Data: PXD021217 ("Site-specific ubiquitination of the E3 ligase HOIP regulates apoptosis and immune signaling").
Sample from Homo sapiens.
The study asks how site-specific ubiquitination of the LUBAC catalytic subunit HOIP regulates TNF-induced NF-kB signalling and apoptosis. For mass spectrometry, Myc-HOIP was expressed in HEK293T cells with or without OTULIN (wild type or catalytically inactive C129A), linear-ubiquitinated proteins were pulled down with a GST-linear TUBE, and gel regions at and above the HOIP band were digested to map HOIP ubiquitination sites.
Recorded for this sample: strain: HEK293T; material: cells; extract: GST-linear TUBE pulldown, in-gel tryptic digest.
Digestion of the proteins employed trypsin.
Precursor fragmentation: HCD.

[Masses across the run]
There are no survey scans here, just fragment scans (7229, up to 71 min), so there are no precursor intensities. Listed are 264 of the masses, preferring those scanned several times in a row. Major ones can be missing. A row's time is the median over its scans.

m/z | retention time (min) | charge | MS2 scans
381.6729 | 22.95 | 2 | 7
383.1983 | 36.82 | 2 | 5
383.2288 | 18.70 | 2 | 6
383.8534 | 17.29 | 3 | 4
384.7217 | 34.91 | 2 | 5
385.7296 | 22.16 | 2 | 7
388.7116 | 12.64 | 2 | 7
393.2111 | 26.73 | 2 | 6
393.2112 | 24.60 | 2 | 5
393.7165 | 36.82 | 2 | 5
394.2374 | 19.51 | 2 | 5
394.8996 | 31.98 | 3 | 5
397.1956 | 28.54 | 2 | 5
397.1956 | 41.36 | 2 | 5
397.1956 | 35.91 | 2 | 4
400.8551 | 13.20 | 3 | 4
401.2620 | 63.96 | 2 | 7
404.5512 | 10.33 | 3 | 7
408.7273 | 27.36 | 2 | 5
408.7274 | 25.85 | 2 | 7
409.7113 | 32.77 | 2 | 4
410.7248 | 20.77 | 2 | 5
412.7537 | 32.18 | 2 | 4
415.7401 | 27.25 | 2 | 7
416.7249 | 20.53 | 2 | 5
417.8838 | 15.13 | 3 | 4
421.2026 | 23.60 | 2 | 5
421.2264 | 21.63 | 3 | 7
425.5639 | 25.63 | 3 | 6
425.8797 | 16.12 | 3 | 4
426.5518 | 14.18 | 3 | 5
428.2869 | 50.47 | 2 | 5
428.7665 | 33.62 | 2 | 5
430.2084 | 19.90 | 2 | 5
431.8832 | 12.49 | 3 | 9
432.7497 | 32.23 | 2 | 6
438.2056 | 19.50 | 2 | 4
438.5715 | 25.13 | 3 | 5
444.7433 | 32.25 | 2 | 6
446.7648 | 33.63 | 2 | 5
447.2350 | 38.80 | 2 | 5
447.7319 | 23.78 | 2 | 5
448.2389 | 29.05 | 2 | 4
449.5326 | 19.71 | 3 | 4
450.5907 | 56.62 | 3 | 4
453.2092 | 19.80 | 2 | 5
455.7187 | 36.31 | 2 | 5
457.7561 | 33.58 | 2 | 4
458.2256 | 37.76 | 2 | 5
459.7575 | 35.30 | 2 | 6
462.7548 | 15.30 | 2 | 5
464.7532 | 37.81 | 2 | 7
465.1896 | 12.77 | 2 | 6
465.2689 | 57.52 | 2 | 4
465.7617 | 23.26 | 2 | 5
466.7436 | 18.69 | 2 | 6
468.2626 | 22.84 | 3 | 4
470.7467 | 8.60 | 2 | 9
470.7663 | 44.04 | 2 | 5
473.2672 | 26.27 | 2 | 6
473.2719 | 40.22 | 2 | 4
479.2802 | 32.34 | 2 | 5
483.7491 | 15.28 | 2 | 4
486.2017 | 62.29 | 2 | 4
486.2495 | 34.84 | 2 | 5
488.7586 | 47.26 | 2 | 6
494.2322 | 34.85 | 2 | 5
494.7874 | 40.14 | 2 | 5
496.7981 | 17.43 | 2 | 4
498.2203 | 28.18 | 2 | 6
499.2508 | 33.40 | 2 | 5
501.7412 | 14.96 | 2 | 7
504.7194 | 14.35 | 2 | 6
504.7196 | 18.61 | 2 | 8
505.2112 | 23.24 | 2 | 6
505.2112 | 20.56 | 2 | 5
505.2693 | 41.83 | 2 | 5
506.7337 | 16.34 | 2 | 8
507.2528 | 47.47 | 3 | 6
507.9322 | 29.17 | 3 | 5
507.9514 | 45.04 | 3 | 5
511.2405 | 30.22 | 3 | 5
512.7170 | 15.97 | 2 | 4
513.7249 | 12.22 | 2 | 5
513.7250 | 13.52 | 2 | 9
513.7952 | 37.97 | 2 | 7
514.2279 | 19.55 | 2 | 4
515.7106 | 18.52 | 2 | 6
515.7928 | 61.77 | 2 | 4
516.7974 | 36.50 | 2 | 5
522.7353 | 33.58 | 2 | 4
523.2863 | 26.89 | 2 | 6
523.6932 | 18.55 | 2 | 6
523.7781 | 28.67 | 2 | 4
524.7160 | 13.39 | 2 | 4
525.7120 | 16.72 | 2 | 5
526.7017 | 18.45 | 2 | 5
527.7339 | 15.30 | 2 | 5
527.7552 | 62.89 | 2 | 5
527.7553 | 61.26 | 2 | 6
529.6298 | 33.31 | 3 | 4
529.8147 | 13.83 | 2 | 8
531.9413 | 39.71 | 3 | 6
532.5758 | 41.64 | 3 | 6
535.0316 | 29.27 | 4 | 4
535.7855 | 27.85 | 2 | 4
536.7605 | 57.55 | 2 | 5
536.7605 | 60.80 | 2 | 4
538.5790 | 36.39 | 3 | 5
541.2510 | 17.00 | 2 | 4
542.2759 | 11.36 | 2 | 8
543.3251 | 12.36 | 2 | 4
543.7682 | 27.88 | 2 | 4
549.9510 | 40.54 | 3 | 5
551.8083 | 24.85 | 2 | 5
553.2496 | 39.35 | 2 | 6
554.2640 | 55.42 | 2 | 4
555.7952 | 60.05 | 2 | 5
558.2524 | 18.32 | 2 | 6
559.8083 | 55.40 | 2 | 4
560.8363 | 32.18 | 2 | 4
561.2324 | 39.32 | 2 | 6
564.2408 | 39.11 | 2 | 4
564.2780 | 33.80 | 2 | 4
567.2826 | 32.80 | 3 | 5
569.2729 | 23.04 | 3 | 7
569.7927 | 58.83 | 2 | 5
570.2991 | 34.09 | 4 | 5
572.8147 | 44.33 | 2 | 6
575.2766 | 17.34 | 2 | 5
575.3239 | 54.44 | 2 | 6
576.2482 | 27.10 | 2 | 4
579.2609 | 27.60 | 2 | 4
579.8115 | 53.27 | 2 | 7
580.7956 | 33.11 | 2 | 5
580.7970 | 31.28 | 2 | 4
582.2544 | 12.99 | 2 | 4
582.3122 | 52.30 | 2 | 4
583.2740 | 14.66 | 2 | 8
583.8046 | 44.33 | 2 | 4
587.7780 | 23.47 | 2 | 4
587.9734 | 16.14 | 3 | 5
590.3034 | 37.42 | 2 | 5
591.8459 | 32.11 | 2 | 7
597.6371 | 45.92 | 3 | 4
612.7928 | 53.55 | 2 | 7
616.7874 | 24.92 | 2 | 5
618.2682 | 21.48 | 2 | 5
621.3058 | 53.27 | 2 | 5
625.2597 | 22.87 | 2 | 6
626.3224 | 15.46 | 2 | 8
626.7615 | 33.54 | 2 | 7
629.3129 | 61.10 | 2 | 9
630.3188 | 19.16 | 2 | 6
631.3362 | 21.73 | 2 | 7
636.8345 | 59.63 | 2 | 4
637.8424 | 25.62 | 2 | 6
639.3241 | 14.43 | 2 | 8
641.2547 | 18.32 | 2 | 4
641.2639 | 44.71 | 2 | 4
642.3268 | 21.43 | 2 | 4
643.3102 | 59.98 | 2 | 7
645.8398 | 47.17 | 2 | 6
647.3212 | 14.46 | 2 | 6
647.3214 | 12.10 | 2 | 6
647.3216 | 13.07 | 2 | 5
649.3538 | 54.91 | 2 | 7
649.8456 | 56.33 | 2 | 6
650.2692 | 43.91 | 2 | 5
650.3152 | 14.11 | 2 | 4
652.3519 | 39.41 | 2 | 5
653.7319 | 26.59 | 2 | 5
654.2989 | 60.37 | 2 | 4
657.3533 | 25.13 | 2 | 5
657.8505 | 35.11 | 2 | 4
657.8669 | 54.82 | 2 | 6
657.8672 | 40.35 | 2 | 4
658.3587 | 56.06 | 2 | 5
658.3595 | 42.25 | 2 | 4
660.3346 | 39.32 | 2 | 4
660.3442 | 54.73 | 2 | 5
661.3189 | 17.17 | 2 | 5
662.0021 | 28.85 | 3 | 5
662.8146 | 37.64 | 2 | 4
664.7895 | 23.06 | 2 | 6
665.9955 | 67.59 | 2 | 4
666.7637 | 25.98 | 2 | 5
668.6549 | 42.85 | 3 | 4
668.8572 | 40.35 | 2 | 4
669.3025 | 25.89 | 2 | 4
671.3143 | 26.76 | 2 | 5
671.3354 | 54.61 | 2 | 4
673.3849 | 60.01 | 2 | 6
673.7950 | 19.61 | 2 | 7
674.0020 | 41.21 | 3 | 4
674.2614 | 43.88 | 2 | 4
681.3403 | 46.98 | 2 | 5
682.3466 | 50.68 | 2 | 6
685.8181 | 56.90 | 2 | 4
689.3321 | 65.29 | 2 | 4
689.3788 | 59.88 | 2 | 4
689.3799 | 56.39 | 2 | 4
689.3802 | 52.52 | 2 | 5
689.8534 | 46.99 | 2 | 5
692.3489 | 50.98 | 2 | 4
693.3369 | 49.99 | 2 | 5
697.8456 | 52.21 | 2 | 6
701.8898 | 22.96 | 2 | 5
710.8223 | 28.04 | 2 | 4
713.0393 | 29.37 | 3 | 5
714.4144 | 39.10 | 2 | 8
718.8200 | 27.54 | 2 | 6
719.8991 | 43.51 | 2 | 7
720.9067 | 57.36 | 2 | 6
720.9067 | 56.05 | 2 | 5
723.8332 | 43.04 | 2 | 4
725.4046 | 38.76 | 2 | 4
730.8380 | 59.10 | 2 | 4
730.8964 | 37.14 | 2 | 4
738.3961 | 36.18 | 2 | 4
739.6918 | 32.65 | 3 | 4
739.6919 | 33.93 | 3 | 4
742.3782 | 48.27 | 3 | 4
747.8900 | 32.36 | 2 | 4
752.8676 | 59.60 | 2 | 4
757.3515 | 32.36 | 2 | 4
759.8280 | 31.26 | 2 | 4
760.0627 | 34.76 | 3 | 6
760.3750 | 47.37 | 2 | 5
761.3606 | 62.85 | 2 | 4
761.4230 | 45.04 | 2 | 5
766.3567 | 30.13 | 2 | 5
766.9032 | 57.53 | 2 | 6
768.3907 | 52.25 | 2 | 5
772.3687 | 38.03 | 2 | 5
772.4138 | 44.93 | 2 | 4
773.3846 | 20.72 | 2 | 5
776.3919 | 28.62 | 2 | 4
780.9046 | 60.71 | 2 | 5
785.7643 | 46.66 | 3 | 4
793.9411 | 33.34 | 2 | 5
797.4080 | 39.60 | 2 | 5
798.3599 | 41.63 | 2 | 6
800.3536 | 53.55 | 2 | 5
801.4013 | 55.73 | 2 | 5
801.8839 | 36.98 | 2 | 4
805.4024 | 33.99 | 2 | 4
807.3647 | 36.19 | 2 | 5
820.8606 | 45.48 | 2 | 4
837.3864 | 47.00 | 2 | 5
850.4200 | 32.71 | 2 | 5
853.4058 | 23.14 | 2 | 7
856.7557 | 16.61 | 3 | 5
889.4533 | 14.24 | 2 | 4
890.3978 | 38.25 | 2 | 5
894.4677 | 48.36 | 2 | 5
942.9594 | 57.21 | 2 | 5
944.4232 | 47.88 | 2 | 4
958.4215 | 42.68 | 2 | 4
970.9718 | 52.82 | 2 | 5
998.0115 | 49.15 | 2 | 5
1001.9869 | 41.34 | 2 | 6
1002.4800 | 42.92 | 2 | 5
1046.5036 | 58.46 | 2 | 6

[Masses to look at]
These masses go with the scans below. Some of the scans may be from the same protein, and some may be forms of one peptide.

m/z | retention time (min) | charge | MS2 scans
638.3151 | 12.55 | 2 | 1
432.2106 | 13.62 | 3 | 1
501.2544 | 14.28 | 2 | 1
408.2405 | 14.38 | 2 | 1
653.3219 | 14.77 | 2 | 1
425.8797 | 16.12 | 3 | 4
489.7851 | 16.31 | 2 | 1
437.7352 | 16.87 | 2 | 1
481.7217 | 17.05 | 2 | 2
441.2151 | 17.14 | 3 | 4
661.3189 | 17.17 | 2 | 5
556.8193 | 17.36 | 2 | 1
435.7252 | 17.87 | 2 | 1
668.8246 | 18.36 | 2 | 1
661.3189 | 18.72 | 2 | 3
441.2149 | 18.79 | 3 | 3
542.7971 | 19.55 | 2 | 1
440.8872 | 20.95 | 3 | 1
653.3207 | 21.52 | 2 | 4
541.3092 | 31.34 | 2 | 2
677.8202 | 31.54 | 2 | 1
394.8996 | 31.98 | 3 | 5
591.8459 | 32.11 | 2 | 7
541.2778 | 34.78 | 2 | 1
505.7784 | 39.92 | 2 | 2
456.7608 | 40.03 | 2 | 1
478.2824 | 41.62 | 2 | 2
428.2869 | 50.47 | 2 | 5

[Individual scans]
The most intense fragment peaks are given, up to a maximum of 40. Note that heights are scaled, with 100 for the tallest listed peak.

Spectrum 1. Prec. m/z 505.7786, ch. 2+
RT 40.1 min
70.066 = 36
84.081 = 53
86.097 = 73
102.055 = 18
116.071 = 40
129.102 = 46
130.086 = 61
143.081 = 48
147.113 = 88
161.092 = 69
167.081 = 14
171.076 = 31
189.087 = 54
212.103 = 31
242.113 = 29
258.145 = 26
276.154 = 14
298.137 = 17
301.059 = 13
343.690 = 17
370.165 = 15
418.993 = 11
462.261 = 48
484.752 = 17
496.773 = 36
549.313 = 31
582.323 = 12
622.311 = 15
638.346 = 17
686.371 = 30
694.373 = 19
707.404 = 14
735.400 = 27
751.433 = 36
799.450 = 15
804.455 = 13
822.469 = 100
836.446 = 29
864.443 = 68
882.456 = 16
Shortlist: {"KEAVATLEK with a sodium ion in place of a proton (+21.982 Da); the site is not settled": "90%"}
Protein: Centrosomal protein of 164 kDa (CEP164, Q9UPV0)
Explained peaks: immonium K-NH3 at 84.081; immonium L/I at 86.097; immonium E at 102.055; y1-H2O at 129.102; y1-NH3 at 130.086; y1 at 147.113; b2 at 258.145; y2 at 298.137; precursor-H2O(2+) at 496.773; b6-H2O at 582.323; y7-H2O at 735.400; a8 at 836.446; b8 at 864.443; y8 at 882.456

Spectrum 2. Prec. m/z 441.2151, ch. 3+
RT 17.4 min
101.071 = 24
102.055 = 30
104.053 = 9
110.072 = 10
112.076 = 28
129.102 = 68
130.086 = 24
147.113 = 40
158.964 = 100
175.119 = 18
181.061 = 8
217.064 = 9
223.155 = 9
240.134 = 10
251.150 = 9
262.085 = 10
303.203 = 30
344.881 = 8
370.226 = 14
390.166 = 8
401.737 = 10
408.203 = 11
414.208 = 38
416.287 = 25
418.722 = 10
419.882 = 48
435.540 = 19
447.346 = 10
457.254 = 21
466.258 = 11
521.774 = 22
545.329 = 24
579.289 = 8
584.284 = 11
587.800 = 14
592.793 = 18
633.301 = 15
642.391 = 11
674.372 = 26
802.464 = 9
Shortlist: {"M(+15.99)NEEKEELK(+27.99)K": "90%"}
Protein: TNFAIP3-interacting protein 1 (TNIP1, Q15025)
Explained peaks: immonium E at 102.055; immonium M at 104.053; y1-H2O at 129.102; y1-NH3 at 130.086; y1 at 147.113; b2 at 262.085; y2 at 303.203; y6(2+) at 401.737; y3 at 416.287; precursor-CH4SO(3+) at 419.882; precursor-NH3(3+) at 435.540; y7-H2O(2+) at 457.254; y7(2+) at 466.258; y8-H2O(2+) at 521.774; y4 at 545.329; y9-NH3(2+) at 579.289; y9(2+) at 587.800; y5 at 674.372; y6 at 802.464

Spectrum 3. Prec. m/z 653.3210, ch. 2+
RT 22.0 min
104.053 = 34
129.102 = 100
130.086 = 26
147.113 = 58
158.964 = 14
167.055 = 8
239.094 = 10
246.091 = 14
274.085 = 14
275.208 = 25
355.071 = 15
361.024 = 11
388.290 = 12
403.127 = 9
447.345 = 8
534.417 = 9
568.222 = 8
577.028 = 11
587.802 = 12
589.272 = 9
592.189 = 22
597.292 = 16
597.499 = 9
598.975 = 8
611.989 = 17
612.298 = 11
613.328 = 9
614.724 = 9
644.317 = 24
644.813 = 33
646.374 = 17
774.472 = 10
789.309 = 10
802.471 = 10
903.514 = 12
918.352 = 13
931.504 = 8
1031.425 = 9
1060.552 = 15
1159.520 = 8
Shortlist: not identified

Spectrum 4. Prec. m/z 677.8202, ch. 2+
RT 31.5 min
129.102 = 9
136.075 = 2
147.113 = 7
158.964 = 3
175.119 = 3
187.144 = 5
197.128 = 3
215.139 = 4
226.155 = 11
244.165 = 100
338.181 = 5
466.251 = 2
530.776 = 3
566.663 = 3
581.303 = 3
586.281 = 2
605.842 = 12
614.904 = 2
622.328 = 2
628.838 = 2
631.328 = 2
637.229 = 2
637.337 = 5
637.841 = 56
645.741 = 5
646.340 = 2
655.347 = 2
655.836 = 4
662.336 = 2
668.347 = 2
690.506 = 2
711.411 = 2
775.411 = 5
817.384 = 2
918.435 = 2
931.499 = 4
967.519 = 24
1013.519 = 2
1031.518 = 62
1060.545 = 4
Shortlist: not identified

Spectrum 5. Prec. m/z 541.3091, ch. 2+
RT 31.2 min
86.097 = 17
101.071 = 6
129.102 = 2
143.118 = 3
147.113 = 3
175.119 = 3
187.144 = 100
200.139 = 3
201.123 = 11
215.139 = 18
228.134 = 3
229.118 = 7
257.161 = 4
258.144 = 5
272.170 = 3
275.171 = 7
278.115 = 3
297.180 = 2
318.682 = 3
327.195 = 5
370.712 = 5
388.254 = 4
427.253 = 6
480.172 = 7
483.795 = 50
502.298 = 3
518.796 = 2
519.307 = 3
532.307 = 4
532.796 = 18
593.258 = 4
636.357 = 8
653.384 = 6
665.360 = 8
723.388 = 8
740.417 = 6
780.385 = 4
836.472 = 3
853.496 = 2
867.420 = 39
Shortlist: {"DLISPRQPR": "99%"}
Protein: Transcription factor E2F7 (E2F7, Q96AV8)
Explained peaks: immonium L/I at 86.097; immonium Q at 101.071; y1 at 175.119; a2 at 201.123; b2 at 229.118; y2 at 272.170; y5-NH3(2+) at 318.682; y5(2+) at 327.195; y6(2+) at 370.712; y7(2+) at 427.253; y8(2+) at 483.795; precursor-H2O(2+) at 532.307; precursor-NH3(2+) at 532.796; y5-NH3 at 636.357; y5 at 653.384; b6-NH3 at 665.360; y6-NH3 at 723.388; y6 at 740.417; y7-NH3 at 836.472; y7 at 853.496

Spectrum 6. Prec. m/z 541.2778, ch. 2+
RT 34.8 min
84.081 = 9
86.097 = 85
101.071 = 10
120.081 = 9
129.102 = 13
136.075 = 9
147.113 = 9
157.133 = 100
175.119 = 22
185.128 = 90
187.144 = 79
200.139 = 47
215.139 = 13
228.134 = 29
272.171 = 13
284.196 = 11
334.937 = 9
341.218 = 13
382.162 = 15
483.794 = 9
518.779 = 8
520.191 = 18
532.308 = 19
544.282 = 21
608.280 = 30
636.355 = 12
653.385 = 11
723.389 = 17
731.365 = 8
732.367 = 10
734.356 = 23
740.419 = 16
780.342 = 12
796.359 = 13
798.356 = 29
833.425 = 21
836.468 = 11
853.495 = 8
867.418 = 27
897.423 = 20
Shortlist: {"AIVW(+3.99)GM(+15.99)QTR": "90%"}
Protein: ATP-citrate synthase (ACLY, P53396)
Explained peaks: immonium L/I at 86.097; immonium Q at 101.071; a2 at 157.133; y1 at 175.119; b2 at 185.128; b3 at 284.196; y5-CH4SO at 544.282; y5 at 608.280; y6-CH4SO at 734.356; y6-H2O at 780.342; y6 at 798.356; y7-CH4SO at 833.425; y7 at 897.423

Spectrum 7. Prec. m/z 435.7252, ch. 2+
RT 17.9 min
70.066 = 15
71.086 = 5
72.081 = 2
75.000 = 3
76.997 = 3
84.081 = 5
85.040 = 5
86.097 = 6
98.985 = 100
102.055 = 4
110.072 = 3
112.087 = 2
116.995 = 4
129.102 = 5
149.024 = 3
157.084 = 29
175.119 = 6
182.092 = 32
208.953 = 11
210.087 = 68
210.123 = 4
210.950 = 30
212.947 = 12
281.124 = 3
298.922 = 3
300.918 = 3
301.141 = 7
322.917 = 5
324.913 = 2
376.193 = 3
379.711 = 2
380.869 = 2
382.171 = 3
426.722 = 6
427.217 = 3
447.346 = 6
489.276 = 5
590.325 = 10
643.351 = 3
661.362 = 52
Shortlist: no reliable match

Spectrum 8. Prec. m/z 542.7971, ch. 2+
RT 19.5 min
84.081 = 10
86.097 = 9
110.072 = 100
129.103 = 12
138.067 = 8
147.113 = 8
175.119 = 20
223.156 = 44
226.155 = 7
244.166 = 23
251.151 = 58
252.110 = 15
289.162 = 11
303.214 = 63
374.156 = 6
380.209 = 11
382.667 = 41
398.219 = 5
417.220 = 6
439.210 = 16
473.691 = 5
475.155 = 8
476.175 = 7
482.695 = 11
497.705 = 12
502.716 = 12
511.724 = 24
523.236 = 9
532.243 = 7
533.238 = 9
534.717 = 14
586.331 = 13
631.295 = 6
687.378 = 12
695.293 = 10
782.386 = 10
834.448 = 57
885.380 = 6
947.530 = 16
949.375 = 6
Shortlist: {"HLFTPADKR": "99%"}
Protein: Exosome complex exonuclease RRP44 (DIS3, Q9Y2L1)
Explained peaks: immonium K-NH3 at 84.081; immonium L/I at 86.097; immonium H at 110.072; y1 at 175.119; a2 at 223.156; b2 at 251.151; y2 at 303.214; b3-H2O at 380.209; b3 at 398.219; y5 at 586.331; y6 at 687.378; b7 at 782.386; y7 at 834.448; y8 at 947.530

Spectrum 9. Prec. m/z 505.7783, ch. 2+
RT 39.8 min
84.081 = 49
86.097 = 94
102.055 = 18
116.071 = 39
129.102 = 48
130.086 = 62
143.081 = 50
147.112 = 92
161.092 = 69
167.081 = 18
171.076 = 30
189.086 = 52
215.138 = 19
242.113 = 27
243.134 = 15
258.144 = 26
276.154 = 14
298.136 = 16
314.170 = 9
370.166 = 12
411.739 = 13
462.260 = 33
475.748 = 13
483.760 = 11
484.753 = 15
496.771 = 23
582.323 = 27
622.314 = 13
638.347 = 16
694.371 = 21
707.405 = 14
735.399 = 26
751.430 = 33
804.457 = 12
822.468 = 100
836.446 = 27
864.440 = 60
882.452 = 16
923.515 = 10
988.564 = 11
The same precursor as scan 1 and at about the same time. Shared peaks include that scan's b2, b8, y1, y2 and y8.
Shortlist: {"KEAVATLEK with a sodium ion in place of a proton (+21.982 Da); the site is not settled": "85%"}
Protein: Centrosomal protein of 164 kDa (CEP164, Q9UPV0)
Explained peaks: immonium K-NH3 at 84.081; immonium L/I at 86.097; immonium E at 102.055; y1-H2O at 129.102; y1-NH3 at 130.086; y1 at 147.112; b2 at 258.144; y2 at 298.136; precursor-H2O(2+) at 496.771; b6-H2O at 582.323; y7-H2O at 735.399; a8 at 836.446; b8 at 864.440; y8 at 882.452

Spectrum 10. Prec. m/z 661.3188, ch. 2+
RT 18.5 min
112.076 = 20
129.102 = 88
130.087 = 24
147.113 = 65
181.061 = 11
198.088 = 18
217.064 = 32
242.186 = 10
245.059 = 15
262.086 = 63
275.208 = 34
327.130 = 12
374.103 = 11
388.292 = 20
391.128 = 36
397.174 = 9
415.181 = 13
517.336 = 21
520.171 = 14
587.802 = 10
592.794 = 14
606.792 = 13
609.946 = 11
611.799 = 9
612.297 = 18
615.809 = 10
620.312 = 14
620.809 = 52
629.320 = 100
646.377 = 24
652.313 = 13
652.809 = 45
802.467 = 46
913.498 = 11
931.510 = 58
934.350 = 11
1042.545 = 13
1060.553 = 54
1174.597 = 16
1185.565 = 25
The same neutral mass as scan 2, in a different charge state. A modification may sit on another residue here, which would move the fragments between the two sites. Recurring here: scan 2's b2, y1, y6 and y9(2+).
Shortlist: {"M(+15.99)NEEK(+27.99)EELKK": "90%"}
Protein: TNFAIP3-interacting protein 1 (TNIP1, Q15025)
Explained peaks: y1-H2O at 129.102; y1-NH3 at 130.087; y1 at 147.113; b2-CH4SO at 198.088; LK internal at 242.186; b2-NH3 at 245.059; b2 at 262.086; y2 at 275.208; b3-CH4SO at 327.130; b3-NH3 at 374.103; y3 at 388.292; b3 at 391.128; EEK(+27.99)-H2O internal at 397.174; EEK(+27.99) internal at 415.181; y4 at 517.336; b4 at 520.171; y9(2+) at 587.802; precursor-CH4SO(2+) at 629.320; y5 at 646.377; precursor-H2O(2+) at 652.313; precursor-NH3(2+) at 652.809; y6 at 802.467; y7-H2O at 913.498; y7 at 931.510; b7 at 934.350; y8-H2O at 1042.545; y8 at 1060.553; y9 at 1174.597

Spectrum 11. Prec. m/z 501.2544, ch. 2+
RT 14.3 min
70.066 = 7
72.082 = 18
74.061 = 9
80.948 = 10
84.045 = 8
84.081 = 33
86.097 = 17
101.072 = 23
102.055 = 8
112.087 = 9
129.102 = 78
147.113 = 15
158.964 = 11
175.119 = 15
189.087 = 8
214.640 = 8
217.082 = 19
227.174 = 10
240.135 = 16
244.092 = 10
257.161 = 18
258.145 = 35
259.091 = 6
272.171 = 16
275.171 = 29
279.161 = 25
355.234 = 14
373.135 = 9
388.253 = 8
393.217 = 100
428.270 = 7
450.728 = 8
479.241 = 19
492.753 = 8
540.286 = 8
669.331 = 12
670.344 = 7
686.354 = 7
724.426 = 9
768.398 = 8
Shortlist: {"TDVEERPR": "99%"}
Protein: Helicase-like transcription factor (HLTF, Q14527)
Explained peaks: immonium P at 70.066; immonium V at 72.082; a1 at 74.061; immonium E-H2O at 84.045; immonium E at 102.055; immonium R-NH3 at 112.087; y1 at 175.119; a2 at 189.087; b2 at 217.082; y2 at 272.171; y4(2+) at 279.161; y6(2+) at 393.217; y3 at 428.270; y7(2+) at 450.728; y4-NH3 at 540.286; y5-NH3 at 669.331; y5 at 686.354; y6-NH3 at 768.398

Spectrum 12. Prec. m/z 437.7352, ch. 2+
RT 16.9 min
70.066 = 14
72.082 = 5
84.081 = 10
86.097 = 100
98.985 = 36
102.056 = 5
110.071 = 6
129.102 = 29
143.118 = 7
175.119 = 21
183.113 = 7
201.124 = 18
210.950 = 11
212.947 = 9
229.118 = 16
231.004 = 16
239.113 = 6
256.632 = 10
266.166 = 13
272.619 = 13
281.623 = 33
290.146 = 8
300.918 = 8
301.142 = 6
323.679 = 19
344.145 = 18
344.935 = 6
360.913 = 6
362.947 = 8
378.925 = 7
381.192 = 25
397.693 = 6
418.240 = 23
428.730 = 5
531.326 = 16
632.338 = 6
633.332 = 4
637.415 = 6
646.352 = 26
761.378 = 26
Shortlist: {"LDDIKDR": "98%"}
Protein: Serine/threonine-protein kinase N2 (PKN2, Q16513) (or a close relative)
Explained peaks: immonium K-NH3 at 84.081; immonium L/I at 86.097; y1 at 175.119; a2 at 201.124; b2 at 229.118; y4(2+) at 266.166; y2 at 290.146; y5(2+) at 323.679; b3 at 344.145; y6(2+) at 381.192; y3 at 418.240; precursor-H2O(2+) at 428.730; y4 at 531.326; y5 at 646.352; y6 at 761.378

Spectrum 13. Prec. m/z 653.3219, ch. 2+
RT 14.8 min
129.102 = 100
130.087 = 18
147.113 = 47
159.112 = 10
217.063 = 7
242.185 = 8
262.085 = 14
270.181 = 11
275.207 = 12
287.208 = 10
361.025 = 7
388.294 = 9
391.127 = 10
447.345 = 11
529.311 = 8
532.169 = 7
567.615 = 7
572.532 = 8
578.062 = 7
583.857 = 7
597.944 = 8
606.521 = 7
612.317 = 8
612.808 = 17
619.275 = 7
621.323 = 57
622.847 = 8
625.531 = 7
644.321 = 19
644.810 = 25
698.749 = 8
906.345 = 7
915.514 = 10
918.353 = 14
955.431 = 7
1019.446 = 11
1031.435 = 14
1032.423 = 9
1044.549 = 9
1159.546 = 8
Shortlist: {"(+27.99)-MNEEKEELKK": "40%"}
Protein: TNFAIP3-interacting protein 1 (TNIP1, Q15025), if the peptide is right
Explained peaks: y1-H2O at 129.102; y1-NH3 at 130.087; y1 at 147.113; y2 at 275.207; y3 at 388.294; b4 at 532.169; precursor-H2O(2+) at 644.321; precursor-NH3(2+) at 644.810; b7 at 918.353; b8 at 1031.435

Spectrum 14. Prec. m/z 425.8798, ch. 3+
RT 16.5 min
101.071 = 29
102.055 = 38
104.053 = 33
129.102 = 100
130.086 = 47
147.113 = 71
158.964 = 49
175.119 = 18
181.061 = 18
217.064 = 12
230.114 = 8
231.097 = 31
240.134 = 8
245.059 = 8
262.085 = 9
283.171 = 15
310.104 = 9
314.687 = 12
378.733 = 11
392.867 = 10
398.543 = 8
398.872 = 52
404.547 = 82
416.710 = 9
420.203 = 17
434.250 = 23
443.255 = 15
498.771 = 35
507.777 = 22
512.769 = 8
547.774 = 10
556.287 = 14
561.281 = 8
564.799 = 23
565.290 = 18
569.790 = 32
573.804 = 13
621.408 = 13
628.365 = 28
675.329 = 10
Shortlist: {"M(+15.99)NEEKE(-18.01)ELKK": "45%", "M(+15.99)NEEKEE(-18.01)LKK": "45%"}
Too few site-determining ions to place the modification firmly.
Protein: TNFAIP3-interacting protein 1 (TNIP1, Q15025)
Explained peaks under the best match: immonium E at 102.055; immonium M at 104.053; y1-H2O at 129.102; y1-NH3 at 130.086; y1 at 147.113; b2-NH3 at 245.059; b2 at 262.085; y5(2+) at 314.687; y6(2+) at 378.733; precursor-CH4SO(3+) at 404.547; precursor-NH3(3+) at 420.203; y7-H2O(2+) at 434.250; y7(2+) at 443.255; y8-H2O(2+) at 498.771; y8(2+) at 507.777; y9-NH3(2+) at 556.287; y9(2+) at 564.799; y5 at 628.365

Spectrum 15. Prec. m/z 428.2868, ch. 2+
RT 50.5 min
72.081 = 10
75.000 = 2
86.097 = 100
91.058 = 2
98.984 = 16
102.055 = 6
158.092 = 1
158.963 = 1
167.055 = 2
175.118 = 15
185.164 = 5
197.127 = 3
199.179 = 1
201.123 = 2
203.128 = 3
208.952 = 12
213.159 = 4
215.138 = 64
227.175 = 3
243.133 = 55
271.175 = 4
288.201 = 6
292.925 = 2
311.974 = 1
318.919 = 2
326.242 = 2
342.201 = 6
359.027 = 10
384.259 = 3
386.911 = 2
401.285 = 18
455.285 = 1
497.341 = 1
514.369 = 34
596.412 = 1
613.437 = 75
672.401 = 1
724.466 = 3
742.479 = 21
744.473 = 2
Shortlist: {"LEVILLR": "50%", "ELVILLR": "25%"}
These differ by one swap of neighbours.
Explained peaks under the best match: immonium V at 72.081; immonium L/I at 86.097; immonium E at 102.055; y1-NH3 at 158.092; y1 at 175.118; VI-CO internal at 185.164; IL-CO internal at 199.179; VI internal at 213.159; a2 at 215.138; IL internal at 227.175; b2 at 243.133; y2-NH3 at 271.175; y2 at 288.201; VIL internal at 326.242; b3 at 342.201; y3-NH3 at 384.259; y3 at 401.285; b4 at 455.285; y4-NH3 at 497.341; y4 at 514.369; y5-NH3 at 596.412; y5 at 613.437; y6-H2O at 724.466; y6 at 742.479

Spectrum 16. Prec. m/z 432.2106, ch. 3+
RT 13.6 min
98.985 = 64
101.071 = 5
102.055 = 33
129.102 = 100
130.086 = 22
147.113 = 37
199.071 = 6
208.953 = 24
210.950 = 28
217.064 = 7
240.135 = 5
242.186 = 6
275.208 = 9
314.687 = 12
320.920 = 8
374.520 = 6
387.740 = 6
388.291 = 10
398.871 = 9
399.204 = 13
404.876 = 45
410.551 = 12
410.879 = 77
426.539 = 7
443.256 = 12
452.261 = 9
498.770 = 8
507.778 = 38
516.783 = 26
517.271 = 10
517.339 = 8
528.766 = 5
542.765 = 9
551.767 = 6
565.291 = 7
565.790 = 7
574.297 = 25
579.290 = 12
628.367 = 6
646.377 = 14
Compared with scan 10, this peptide measures about 27.01 Da lighter. The peaks in common include scan 10's y1, y2, y3, y4 and y5. Shifted by that mass, divided by the ion's charge: that scan's y9(2+) to 574.297.
Shortlist: {"M(+15.99)N(+0.98)EEKEELKK": "99%"}
Protein: TNFAIP3-interacting protein 1 (TNIP1, Q15025)
Explained peaks: immonium E at 102.055; y1-H2O at 129.102; y1-NH3 at 130.086; y1 at 147.113; b2-CH4SO at 199.071; y2 at 275.208; y5-H2O(2+) at 314.687; y6(2+) at 387.740; y3 at 388.291; precursor-CH4SO(3+) at 410.879; precursor-NH3(3+) at 426.539; y7-H2O(2+) at 443.256; y7(2+) at 452.261; y8-H2O(2+) at 507.778; y8(2+) at 516.783; y4 at 517.339; y9-H2O(2+) at 565.291; y9-H2O(2+) M+1 at 565.790; y9(2+) at 574.297; y5-H2O at 628.367; y5 at 646.377

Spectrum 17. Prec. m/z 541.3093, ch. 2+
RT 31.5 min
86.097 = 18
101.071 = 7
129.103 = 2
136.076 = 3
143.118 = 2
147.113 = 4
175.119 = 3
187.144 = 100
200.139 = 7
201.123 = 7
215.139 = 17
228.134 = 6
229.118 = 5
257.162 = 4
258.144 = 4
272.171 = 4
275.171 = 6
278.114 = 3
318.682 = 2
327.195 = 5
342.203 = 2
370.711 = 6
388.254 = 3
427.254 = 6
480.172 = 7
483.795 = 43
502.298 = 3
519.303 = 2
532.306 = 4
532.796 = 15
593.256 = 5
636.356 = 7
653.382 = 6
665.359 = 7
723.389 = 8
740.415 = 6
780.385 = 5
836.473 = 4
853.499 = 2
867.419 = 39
The same precursor as scan 5 and at about the same time. Shared peaks include scan 5's y2, y5, y5(2+), y6, y6(2+), y7, y7(2+) and y8(2+).
Shortlist: {"DLISPRQPR": "99%"}
Protein: Transcription factor E2F7 (E2F7, Q96AV8)
Explained peaks: immonium L/I at 86.097; immonium Q at 101.071; y1 at 175.119; a2 at 201.123; b2 at 229.118; y2 at 272.171; y5-NH3(2+) at 318.682; y5(2+) at 327.195; b3 at 342.203; y6(2+) at 370.711; y7(2+) at 427.254; y8(2+) at 483.795; precursor-H2O(2+) at 532.306; precursor-NH3(2+) at 532.796; y5-NH3 at 636.356; y5 at 653.382; b6-NH3 at 665.359; y6-NH3 at 723.389; y6 at 740.415; y7-NH3 at 836.473; y7 at 853.499

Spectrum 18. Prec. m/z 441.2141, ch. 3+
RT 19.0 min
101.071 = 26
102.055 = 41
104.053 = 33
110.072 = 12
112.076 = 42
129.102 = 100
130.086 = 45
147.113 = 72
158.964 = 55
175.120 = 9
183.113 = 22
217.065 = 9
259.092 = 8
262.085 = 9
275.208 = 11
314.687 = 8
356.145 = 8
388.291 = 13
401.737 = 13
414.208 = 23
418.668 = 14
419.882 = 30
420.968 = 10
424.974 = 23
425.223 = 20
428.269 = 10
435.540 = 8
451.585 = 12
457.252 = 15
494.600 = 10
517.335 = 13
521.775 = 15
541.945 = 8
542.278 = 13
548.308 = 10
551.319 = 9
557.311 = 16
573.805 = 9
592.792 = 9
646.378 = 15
Same neutral mass as scan 10, in a different charge state and at about the same time. Recurring here: that scan's b2, y1, y2, y3, y4 and y5.
Shortlist: {"M(+15.99)NEEK(+27.99)EELKK": "80%", "(+27.99)-M(+15.99)NEEKEELKK": "5%"}
Too few site-determining ions to place the modification firmly.
Protein: TNFAIP3-interacting protein 1 (TNIP1, Q15025)
Explained peaks under the best match: immonium E at 102.055; immonium M at 104.053; y1-H2O at 129.102; y1-NH3 at 130.086; y1 at 147.113; b2 at 262.085; y2 at 275.208; y5-H2O(2+) at 314.687; y3 at 388.291; y6(2+) at 401.737; precursor-CH4SO(3+) at 419.882; precursor-NH3(3+) at 435.540; y7-H2O(2+) at 457.252; y4 at 517.335; y8-H2O(2+) at 521.775; y5 at 646.378

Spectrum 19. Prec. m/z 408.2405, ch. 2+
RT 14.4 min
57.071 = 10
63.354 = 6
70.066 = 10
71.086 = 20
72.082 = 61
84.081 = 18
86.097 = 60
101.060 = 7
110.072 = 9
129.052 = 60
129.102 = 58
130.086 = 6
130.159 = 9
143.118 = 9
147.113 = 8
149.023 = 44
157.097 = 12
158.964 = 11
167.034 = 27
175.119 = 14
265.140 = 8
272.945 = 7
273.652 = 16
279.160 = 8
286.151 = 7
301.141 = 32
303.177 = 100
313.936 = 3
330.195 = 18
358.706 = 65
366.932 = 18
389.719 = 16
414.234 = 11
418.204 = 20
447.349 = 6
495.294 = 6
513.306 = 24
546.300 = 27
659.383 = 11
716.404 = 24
Shortlist: {"VGLKDQR": "99%"}
Protein: Chromosome transmission fidelity protein 18 homolog (CHTF18, Q8WVB6)
Explained peaks: immonium V at 72.082; immonium K-NH3 at 84.081; immonium L/I at 86.097; a2 at 129.102; b2 at 157.097; y1 at 175.119; y4-NH3(2+) at 265.140; y4(2+) at 273.652; y2-NH3 at 286.151; y2 at 303.177; y5(2+) at 330.195; y6(2+) at 358.706; GLKD internal at 414.234; y3 at 418.204; b5-H2O at 495.294; b5 at 513.306; y4 at 546.300; y5 at 659.383; y6 at 716.404

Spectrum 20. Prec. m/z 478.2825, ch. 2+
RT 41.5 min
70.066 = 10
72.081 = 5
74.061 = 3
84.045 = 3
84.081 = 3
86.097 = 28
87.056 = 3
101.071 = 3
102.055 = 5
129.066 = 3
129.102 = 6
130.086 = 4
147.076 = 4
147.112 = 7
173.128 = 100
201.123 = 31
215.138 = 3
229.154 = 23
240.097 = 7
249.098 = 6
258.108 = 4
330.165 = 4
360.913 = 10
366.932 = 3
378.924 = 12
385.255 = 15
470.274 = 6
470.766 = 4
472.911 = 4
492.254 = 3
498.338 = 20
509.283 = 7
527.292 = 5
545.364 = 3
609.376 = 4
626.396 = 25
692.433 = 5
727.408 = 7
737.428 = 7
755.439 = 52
Shortlist: {"(+27.99)-TQLSLLPR": "35%"}
Protein: Spliceosome associated factor 3, U4/U6 recycling protein (SART3, Q15020), if the peptide is right
Explained peaks: immonium P at 70.066; immonium T at 74.061; immonium Q-NH3 at 84.045; immonium L/I at 86.097; immonium Q at 101.071; a1 at 102.055; b2-H2O at 240.097; b2 at 258.108; y3 at 385.255; y4 at 498.338

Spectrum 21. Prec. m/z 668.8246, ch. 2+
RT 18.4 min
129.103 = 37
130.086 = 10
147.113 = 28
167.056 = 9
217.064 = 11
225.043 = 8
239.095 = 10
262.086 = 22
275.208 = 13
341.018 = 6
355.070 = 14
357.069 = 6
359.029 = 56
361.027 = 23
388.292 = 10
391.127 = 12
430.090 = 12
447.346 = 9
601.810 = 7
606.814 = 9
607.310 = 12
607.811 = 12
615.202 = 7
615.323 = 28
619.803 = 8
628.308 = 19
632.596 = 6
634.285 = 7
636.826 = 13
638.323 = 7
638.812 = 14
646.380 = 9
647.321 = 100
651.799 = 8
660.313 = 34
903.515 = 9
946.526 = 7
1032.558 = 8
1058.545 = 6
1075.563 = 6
Compared with scan 10, this peptide measures about 15.01 Da heavier. Shared peaks include that scan's b2, b3, y1, y2, y3 and y5. Shifted by that mass: scan 10's y7 to 946.526, y8 to 1075.563.
Shortlist: {"M(+15.99)NEEK(+43.01)EELKK": "85%"}
Protein: TNFAIP3-interacting protein 1 (TNIP1, Q15025)
Explained peaks: y1-H2O at 129.103; y1-NH3 at 130.086; y1 at 147.113; b2 at 262.086; y2 at 275.208; y3 at 388.292; b3 at 391.127; precursor-CH4SO(2+) at 636.826; y5 at 646.380; precursor-NH3(2+) at 660.313; y7 at 946.526; y8-NH3 at 1058.545; y8 at 1075.563

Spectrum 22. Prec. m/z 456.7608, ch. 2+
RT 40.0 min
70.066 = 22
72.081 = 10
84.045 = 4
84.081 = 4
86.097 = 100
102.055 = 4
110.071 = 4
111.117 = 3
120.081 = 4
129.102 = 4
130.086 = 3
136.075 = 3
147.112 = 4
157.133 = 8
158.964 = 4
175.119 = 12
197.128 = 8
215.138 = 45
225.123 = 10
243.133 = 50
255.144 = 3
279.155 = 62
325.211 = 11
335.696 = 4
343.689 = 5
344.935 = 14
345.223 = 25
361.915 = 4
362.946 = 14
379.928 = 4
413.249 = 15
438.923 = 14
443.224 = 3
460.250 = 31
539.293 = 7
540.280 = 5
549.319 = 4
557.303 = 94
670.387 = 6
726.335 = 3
Shortlist: {"IELPDLGR": "99%"}
Protein: Lipoxygenase homology domain-containing protein 1 (LOXHD1, Q8IVV2)
Explained peaks: immonium P at 70.066; immonium E-H2O at 84.045; immonium L/I at 86.097; immonium E at 102.055; y1 at 175.119; a2 at 215.138; b2-H2O at 225.123; b2 at 243.133; y5(2+) at 279.155; y6(2+) at 335.696; y3 at 345.223; y4-NH3 at 443.224; y4 at 460.250; y5-H2O at 539.293; y5-NH3 at 540.280; y5 at 557.303; y6 at 670.387

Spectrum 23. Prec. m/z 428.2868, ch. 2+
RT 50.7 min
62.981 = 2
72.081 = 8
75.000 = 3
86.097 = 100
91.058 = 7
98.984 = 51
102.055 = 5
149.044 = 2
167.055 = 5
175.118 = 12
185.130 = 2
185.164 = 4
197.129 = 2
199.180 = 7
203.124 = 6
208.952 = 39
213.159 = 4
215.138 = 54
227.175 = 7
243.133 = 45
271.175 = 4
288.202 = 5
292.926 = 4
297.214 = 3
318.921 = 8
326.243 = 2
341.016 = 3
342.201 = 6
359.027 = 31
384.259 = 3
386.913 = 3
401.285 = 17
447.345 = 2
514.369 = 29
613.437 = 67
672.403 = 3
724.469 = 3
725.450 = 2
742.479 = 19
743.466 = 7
Shortlist: {"LIDILLR": "65%", "LEVILLR": "25%"}
Explained peaks under the best match: immonium L/I at 86.097; y1 at 175.118; a2 at 199.180; b2 at 227.175; y2-NH3 at 271.175; y2 at 288.202; b3 at 342.201; y3-NH3 at 384.259; y3 at 401.285; y4 at 514.369; y6-H2O at 724.469; y6-NH3 at 725.450; y6 at 742.479

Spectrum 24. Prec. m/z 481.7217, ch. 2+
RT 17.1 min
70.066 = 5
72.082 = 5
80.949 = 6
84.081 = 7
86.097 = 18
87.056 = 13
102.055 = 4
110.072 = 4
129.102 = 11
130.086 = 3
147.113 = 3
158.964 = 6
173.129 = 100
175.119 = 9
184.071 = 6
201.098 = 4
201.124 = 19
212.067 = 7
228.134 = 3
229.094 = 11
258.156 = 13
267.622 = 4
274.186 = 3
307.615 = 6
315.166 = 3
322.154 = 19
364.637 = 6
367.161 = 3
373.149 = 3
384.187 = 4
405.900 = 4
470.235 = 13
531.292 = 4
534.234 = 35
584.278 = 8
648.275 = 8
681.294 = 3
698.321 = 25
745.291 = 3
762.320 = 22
Shortlist: {"SINNPDM(+15.99)R": "99%"}
Protein: ATP-citrate synthase (ACLY, P53396)
Explained peaks: immonium P at 70.066; immonium L/I at 86.097; immonium N at 87.056; a2 at 173.129; y1 at 175.119; NN-CO internal at 201.098; b2 at 201.124; IN internal at 228.134; NN internal at 229.094; y2-CH4SO at 258.156; y4(2+) at 267.622; b3 at 315.166; y2 at 322.154; y6-NH3(2+) at 373.149; y4-CH4SO at 470.235; y4 at 534.234; y5-CH4SO at 584.278; y5 at 648.275; y6-CH4SO at 698.321; y6-NH3 at 745.291; y6 at 762.320

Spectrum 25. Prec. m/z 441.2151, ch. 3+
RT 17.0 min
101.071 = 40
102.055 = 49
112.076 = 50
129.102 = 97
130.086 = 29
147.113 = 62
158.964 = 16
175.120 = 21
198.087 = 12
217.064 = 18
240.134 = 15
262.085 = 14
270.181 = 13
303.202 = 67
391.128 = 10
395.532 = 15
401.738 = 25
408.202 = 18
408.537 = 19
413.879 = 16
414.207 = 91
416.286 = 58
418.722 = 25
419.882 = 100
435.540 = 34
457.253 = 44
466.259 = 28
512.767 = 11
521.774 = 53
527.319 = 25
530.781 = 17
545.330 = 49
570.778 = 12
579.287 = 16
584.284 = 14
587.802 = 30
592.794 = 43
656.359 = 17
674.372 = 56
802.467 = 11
Same precursor as scan 2 and at about the same time. Recurring here: scan 2's y2, y3, y4, y5, y6, y6(2+), y7(2+) and y9(2+).
Shortlist: {"M(+15.99)NEEKEELK(+27.99)K": "90%"}
Protein: TNFAIP3-interacting protein 1 (TNIP1, Q15025)
Explained peaks: immonium E at 102.055; y1-H2O at 129.102; y1-NH3 at 130.086; y1 at 147.113; b2-CH4SO at 198.087; b2 at 262.085; LK(+27.99) internal at 270.181; y2 at 303.202; b3 at 391.128; y6(2+) at 401.738; y3 at 416.286; precursor-CH4SO(3+) at 419.882; precursor-NH3(3+) at 435.540; y7-H2O(2+) at 457.253; y7(2+) at 466.259; y8-H2O(2+) at 521.774; y4-H2O at 527.319; y8(2+) at 530.781; y4 at 545.330; y9-NH3(2+) at 579.287; y9(2+) at 587.802; y5-H2O at 656.359; y5 at 674.372; y6 at 802.467

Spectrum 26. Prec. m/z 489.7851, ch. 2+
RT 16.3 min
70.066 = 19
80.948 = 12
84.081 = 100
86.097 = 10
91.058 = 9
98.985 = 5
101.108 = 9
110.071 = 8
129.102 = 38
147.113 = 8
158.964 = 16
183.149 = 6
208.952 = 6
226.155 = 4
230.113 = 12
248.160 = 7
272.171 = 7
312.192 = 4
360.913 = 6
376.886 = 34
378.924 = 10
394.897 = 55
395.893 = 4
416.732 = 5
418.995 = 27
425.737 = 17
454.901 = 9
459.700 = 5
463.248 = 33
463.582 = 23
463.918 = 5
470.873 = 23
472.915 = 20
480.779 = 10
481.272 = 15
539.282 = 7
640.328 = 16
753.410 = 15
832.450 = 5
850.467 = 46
Shortlist: {"KPLTYQTK": "99%"}
Protein: Chromosome transmission fidelity protein 18 homolog (CHTF18, Q8WVB6)
Explained peaks: immonium P at 70.066; immonium K-NH3 at 84.081; immonium L/I at 86.097; a1 at 101.108; y1-H2O at 129.102; y1 at 147.113; b2 at 226.155; y2 at 248.160; PLT internal at 312.192; b7(2+) at 416.732; y7(2+) at 425.737; precursor-H2O(2+) at 480.779; precursor-NH3(2+) at 481.272; y4 at 539.282; y5 at 640.328; y6 at 753.410; b7 at 832.450; y7 at 850.467

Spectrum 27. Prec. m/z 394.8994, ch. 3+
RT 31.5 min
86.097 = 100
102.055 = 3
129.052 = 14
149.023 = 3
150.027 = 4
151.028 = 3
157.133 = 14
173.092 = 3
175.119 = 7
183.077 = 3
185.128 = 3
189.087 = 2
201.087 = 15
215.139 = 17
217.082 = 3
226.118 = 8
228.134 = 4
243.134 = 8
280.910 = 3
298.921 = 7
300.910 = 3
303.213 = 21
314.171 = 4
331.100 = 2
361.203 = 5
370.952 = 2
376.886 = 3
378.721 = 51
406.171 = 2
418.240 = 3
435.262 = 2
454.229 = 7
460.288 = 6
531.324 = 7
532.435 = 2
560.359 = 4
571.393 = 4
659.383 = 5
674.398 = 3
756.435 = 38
Shortlist: {"EALQPLIN(+0.98)RK": "95%"}
Protein: Dedicator of cytokinesis protein 7 (DOCK7, Q96N67)
Explained peaks: immonium L/I at 86.097; a1 at 102.055; a2 at 173.092; b2-H2O at 183.077; b2 at 201.087; y2 at 303.213; b3 at 314.171; y3 at 418.240; y7(2+) at 435.262; y4 at 531.324

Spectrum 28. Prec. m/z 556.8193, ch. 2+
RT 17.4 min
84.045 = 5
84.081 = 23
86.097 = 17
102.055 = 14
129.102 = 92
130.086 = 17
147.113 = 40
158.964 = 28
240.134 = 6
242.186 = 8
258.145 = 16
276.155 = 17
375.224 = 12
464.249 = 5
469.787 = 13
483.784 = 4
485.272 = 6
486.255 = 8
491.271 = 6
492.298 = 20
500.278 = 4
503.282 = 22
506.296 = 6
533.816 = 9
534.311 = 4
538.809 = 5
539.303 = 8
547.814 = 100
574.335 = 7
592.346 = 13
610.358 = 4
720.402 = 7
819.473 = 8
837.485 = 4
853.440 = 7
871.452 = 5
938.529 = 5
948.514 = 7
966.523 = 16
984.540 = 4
Shortlist: {"EE(-18.01)LKKQVEK": "75%", "E(-18.01)ELKKQVEK": "10%"}
Too few site-determining ions to place the modification firmly.
Protein: TNFAIP3-interacting protein 1 (TNIP1, Q15025)
Explained peaks under the best match: immonium E-H2O at 84.045; immonium K-NH3 at 84.081; immonium L/I at 86.097; a1 at 102.055; y1-H2O at 129.102; y1-NH3 at 130.086; y1 at 147.113; LK internal at 242.186; y2-H2O at 258.145; y2 at 276.155; y3 at 375.224; b4-H2O at 464.249; y8-NH3(2+) at 483.784; y4-H2O at 485.272; y4-NH3 at 486.255; y8(2+) at 492.298; y4 at 503.282; precursor-H2O(2+) at 547.814; b5-H2O at 592.346; b5 at 610.358; b6-H2O at 720.402; b7-H2O at 819.473; b7 at 837.485; a8 at 938.529; b8-H2O at 948.514; b8 at 966.523

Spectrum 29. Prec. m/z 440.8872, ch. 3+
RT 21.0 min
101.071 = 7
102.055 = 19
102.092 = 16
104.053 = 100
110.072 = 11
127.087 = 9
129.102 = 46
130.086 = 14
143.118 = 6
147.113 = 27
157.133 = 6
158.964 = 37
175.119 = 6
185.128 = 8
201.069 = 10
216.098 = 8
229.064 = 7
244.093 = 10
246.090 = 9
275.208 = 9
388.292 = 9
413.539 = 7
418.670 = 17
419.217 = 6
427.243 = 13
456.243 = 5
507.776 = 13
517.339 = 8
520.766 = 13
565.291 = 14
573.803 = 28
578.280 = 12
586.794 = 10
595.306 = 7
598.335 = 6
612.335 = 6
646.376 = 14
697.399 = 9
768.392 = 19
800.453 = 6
Against scan 21, the neutral mass is about 15.99 Da lighter. The peaks in common include scan 21's y1, y2, y3 and y5. Moved by the same mass: scan 21's b2 to 246.090.
Shortlist: {"MNEEK(+43.01)EELKK": "85%"}
Protein: TNFAIP3-interacting protein 1 (TNIP1, Q15025)
Explained peaks: immonium E at 102.055; immonium M at 104.053; y1-H2O at 129.102; y1-NH3 at 130.086; y1 at 147.113; b2-NH3 at 229.064; b2 at 246.090; y2 at 275.208; y3 at 388.292; y4 at 517.339; y9-NH3(2+) at 586.794; y9(2+) at 595.306; y5 at 646.376; y6-NH3 at 800.453

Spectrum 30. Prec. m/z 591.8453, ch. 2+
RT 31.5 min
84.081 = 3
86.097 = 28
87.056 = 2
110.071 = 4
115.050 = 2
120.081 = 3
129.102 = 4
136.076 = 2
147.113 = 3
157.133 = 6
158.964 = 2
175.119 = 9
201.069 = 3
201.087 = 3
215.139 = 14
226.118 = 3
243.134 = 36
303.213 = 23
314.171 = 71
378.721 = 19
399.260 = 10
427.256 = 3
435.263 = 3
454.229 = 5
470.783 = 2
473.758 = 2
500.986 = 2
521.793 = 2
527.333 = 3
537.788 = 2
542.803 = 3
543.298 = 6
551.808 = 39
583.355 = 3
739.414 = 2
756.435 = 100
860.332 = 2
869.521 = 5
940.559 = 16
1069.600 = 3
Same neutral mass as scan 27, in a different charge state and at about the same time. Recurring here: that scan's b2, b3, y2 and y7(2+).
Shortlist: {"EALQPLIN(+0.98)RK": "60%"}
Protein: Dedicator of cytokinesis protein 7 (DOCK7, Q96N67), if the peptide is right
Explained peaks: immonium K-NH3 at 84.081; immonium L/I at 86.097; y1-H2O at 129.102; y1 at 147.113; b2 at 201.087; y2 at 303.213; b3 at 314.171; y7(2+) at 435.263; y7 at 869.521

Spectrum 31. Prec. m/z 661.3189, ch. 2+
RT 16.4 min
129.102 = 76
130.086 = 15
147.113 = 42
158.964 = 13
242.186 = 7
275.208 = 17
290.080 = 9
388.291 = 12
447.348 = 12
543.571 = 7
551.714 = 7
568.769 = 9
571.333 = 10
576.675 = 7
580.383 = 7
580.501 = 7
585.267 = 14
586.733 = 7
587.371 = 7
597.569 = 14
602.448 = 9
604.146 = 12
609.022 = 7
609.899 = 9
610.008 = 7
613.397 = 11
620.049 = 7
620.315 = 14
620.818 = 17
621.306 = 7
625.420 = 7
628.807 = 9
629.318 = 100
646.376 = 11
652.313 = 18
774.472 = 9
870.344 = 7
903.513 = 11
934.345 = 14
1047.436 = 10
The same precursor as scan 10, but 2 min earlier. A modification may sit on another residue here, which would move the fragments between the two sites. Shared peaks include scan 10's b7, y1, y2, y3 and y5.
Shortlist: {"(+27.99)-M(+15.99)NEEKEELKK": "90%"}
Protein: TNFAIP3-interacting protein 1 (TNIP1, Q15025)
Explained peaks: y1-H2O at 129.102; y1-NH3 at 130.086; y1 at 147.113; y2 at 275.208; b2 at 290.080; y3 at 388.291; precursor-CH4SO(2+) at 629.318; y5 at 646.376; precursor-H2O(2+) at 652.313; y6 at 774.472; b7-CH4SO at 870.344; y7 at 903.513; b7 at 934.345; b8 at 1047.436

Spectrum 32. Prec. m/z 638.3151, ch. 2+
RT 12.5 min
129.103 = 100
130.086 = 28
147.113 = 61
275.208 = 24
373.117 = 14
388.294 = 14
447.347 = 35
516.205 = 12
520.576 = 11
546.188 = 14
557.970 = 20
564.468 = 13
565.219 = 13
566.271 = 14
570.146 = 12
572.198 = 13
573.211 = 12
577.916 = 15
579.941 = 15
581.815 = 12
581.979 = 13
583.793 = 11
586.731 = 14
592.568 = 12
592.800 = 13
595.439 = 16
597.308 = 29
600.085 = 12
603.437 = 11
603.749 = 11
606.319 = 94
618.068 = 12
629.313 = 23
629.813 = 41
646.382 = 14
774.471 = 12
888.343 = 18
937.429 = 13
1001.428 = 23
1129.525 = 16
Relative to scan 16, the neutral mass is about 18.99 Da lighter. Shared peaks include that scan's y1, y2, y3 and y5.
Shortlist: {"M(+15.99)NE(-18.01)EKEELKK": "80%", "M(+15.99)NEE(-18.01)KEELKK": "10%"}
Too few site-determining ions to place the modification firmly.
Protein: TNFAIP3-interacting protein 1 (TNIP1, Q15025)
Explained peaks under the best match: y1-H2O at 129.103; y1-NH3 at 130.086; y1 at 147.113; y2 at 275.208; b3 at 373.117; y3 at 388.294; precursor-CH4SO(2+) at 606.319; precursor-H2O(2+) at 629.313; precursor-NH3(2+) at 629.813; y5 at 646.382; y6 at 774.471; b7 at 888.343; b8-CH4SO at 937.429; b8 at 1001.428; b9 at 1129.525

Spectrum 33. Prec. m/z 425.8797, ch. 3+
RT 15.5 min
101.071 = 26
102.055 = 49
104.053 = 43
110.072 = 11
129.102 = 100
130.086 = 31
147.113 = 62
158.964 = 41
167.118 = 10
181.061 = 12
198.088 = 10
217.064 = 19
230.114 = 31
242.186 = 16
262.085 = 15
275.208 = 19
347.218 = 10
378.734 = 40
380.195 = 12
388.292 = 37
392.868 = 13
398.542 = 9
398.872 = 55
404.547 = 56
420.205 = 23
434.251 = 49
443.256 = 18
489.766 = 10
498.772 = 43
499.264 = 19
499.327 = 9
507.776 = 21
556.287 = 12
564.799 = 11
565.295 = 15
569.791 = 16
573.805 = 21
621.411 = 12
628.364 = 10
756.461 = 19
Relative to scan 16, the neutral mass is about 18.99 Da lighter. The peaks in common include scan 16's y1, y2 and y3. Moved by the same mass, divided by the ion's charge: scan 16's y9(2+) to 564.799.
Shortlist: {"M(+15.99)NEEKEE(-18.01)LKK": "65%", "M(+15.99)NEEKE(-18.01)ELKK": "25%"}
Too few site-determining ions to place the modification firmly.
Protein: TNFAIP3-interacting protein 1 (TNIP1, Q15025)
Explained peaks under the best match: immonium E at 102.055; immonium M at 104.053; y1-H2O at 129.102; y1-NH3 at 130.086; y1 at 147.113; b2-CH4SO at 198.088; LK internal at 242.186; b2 at 262.085; y2 at 275.208; y6(2+) at 378.734; y3 at 388.292; precursor-CH4SO(3+) at 404.547; precursor-NH3(3+) at 420.205; y7-H2O(2+) at 434.251; y7(2+) at 443.256; y8-H2O(2+) at 498.772; y8-NH3(2+) at 499.264; y4 at 499.327; y8(2+) at 507.776; y9-NH3(2+) at 556.287; y9(2+) at 564.799; y5 at 628.364; y6 at 756.461

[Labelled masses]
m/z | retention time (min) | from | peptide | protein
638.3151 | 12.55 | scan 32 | M(+15.99)NE(-18.01)EKEELKK (site uncertain) | TNIP1
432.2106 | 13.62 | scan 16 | M(+15.99)N(+0.98)EEKEELKK | TNIP1
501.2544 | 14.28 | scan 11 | TDVEERPR | HLTF
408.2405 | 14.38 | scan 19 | VGLKDQR | CHTF18
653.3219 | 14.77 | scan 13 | (+27.99)-MNEEKEELKK (only a guess) | TNIP1, if the peptide is right
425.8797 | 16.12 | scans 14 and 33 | M(+15.99)NEEKEE(-18.01)LKK (site uncertain) | TNIP1
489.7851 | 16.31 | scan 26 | KPLTYQTK | CHTF18
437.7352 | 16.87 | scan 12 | LDDIKDR | PKN2 (or a close relative)
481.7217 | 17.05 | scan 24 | SINNPDM(+15.99)R | ACLY
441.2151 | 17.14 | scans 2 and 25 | M(+15.99)NEEKEELK(+27.99)K | TNIP1
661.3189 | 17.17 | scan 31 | (+27.99)-M(+15.99)NEEKEELKK | TNIP1
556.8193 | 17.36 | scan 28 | EE(-18.01)LKKQVEK (site uncertain) | TNIP1
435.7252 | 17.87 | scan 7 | unassigned | -
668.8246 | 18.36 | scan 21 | M(+15.99)NEEK(+43.01)EELKK | TNIP1
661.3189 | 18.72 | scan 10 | M(+15.99)NEEK(+27.99)EELKK | TNIP1
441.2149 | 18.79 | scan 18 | M(+15.99)NEEK(+27.99)EELKK (site uncertain) | TNIP1
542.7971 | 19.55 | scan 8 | HLFTPADKR | DIS3
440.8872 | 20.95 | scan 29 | MNEEK(+43.01)EELKK | TNIP1
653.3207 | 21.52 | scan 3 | unassigned | -
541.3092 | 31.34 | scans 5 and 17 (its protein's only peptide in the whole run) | DLISPRQPR | E2F7 (rests on one peptide)
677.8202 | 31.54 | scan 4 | unassigned | -
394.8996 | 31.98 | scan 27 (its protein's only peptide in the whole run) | EALQPLIN(+0.98)RK | DOCK7 (rests on one peptide)
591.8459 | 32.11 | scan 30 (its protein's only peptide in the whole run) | EALQPLIN(+0.98)RK (uncertain) | DOCK7, if the peptide is right (rests on one peptide)
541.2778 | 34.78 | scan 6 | AIVW(+3.99)GM(+15.99)QTR | ACLY
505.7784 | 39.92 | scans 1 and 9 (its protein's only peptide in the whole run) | KEAVATLEK plus a sodium ion in place of a proton (+21.982 Da), site not determined | CEP164 (rests on one peptide)
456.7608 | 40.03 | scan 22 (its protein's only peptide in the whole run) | IELPDLGR | LOXHD1 (rests on one peptide)
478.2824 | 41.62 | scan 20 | (+27.99)-TQLSLLPR (only a guess) | SART3, if the peptide is right
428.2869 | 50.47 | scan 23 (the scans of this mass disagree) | LIDILLR (uncertain) | -

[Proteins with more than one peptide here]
- Scans 2, 10, 14, 16, 18, 21, 25, 28, 29, 31, 32 and 33: 2 peptides of TNFAIP3-interacting protein 1 (TNIP1, Q15025). These scans cover residues 483-496 of its 636 residues. Scan 13 may belong here too.
- Scans 6 and 24: 2 peptides of ATP-citrate synthase (ACLY, P53396). These scans cover residues 499-507 and 979-986 of its 1101 residues.
- Scans 19 and 26: 2 peptides of Chromosome transmission fidelity protein 18 homolog (CHTF18, Q8WVB6). These scans cover residues 577-583 and 834-841 of its 975 residues.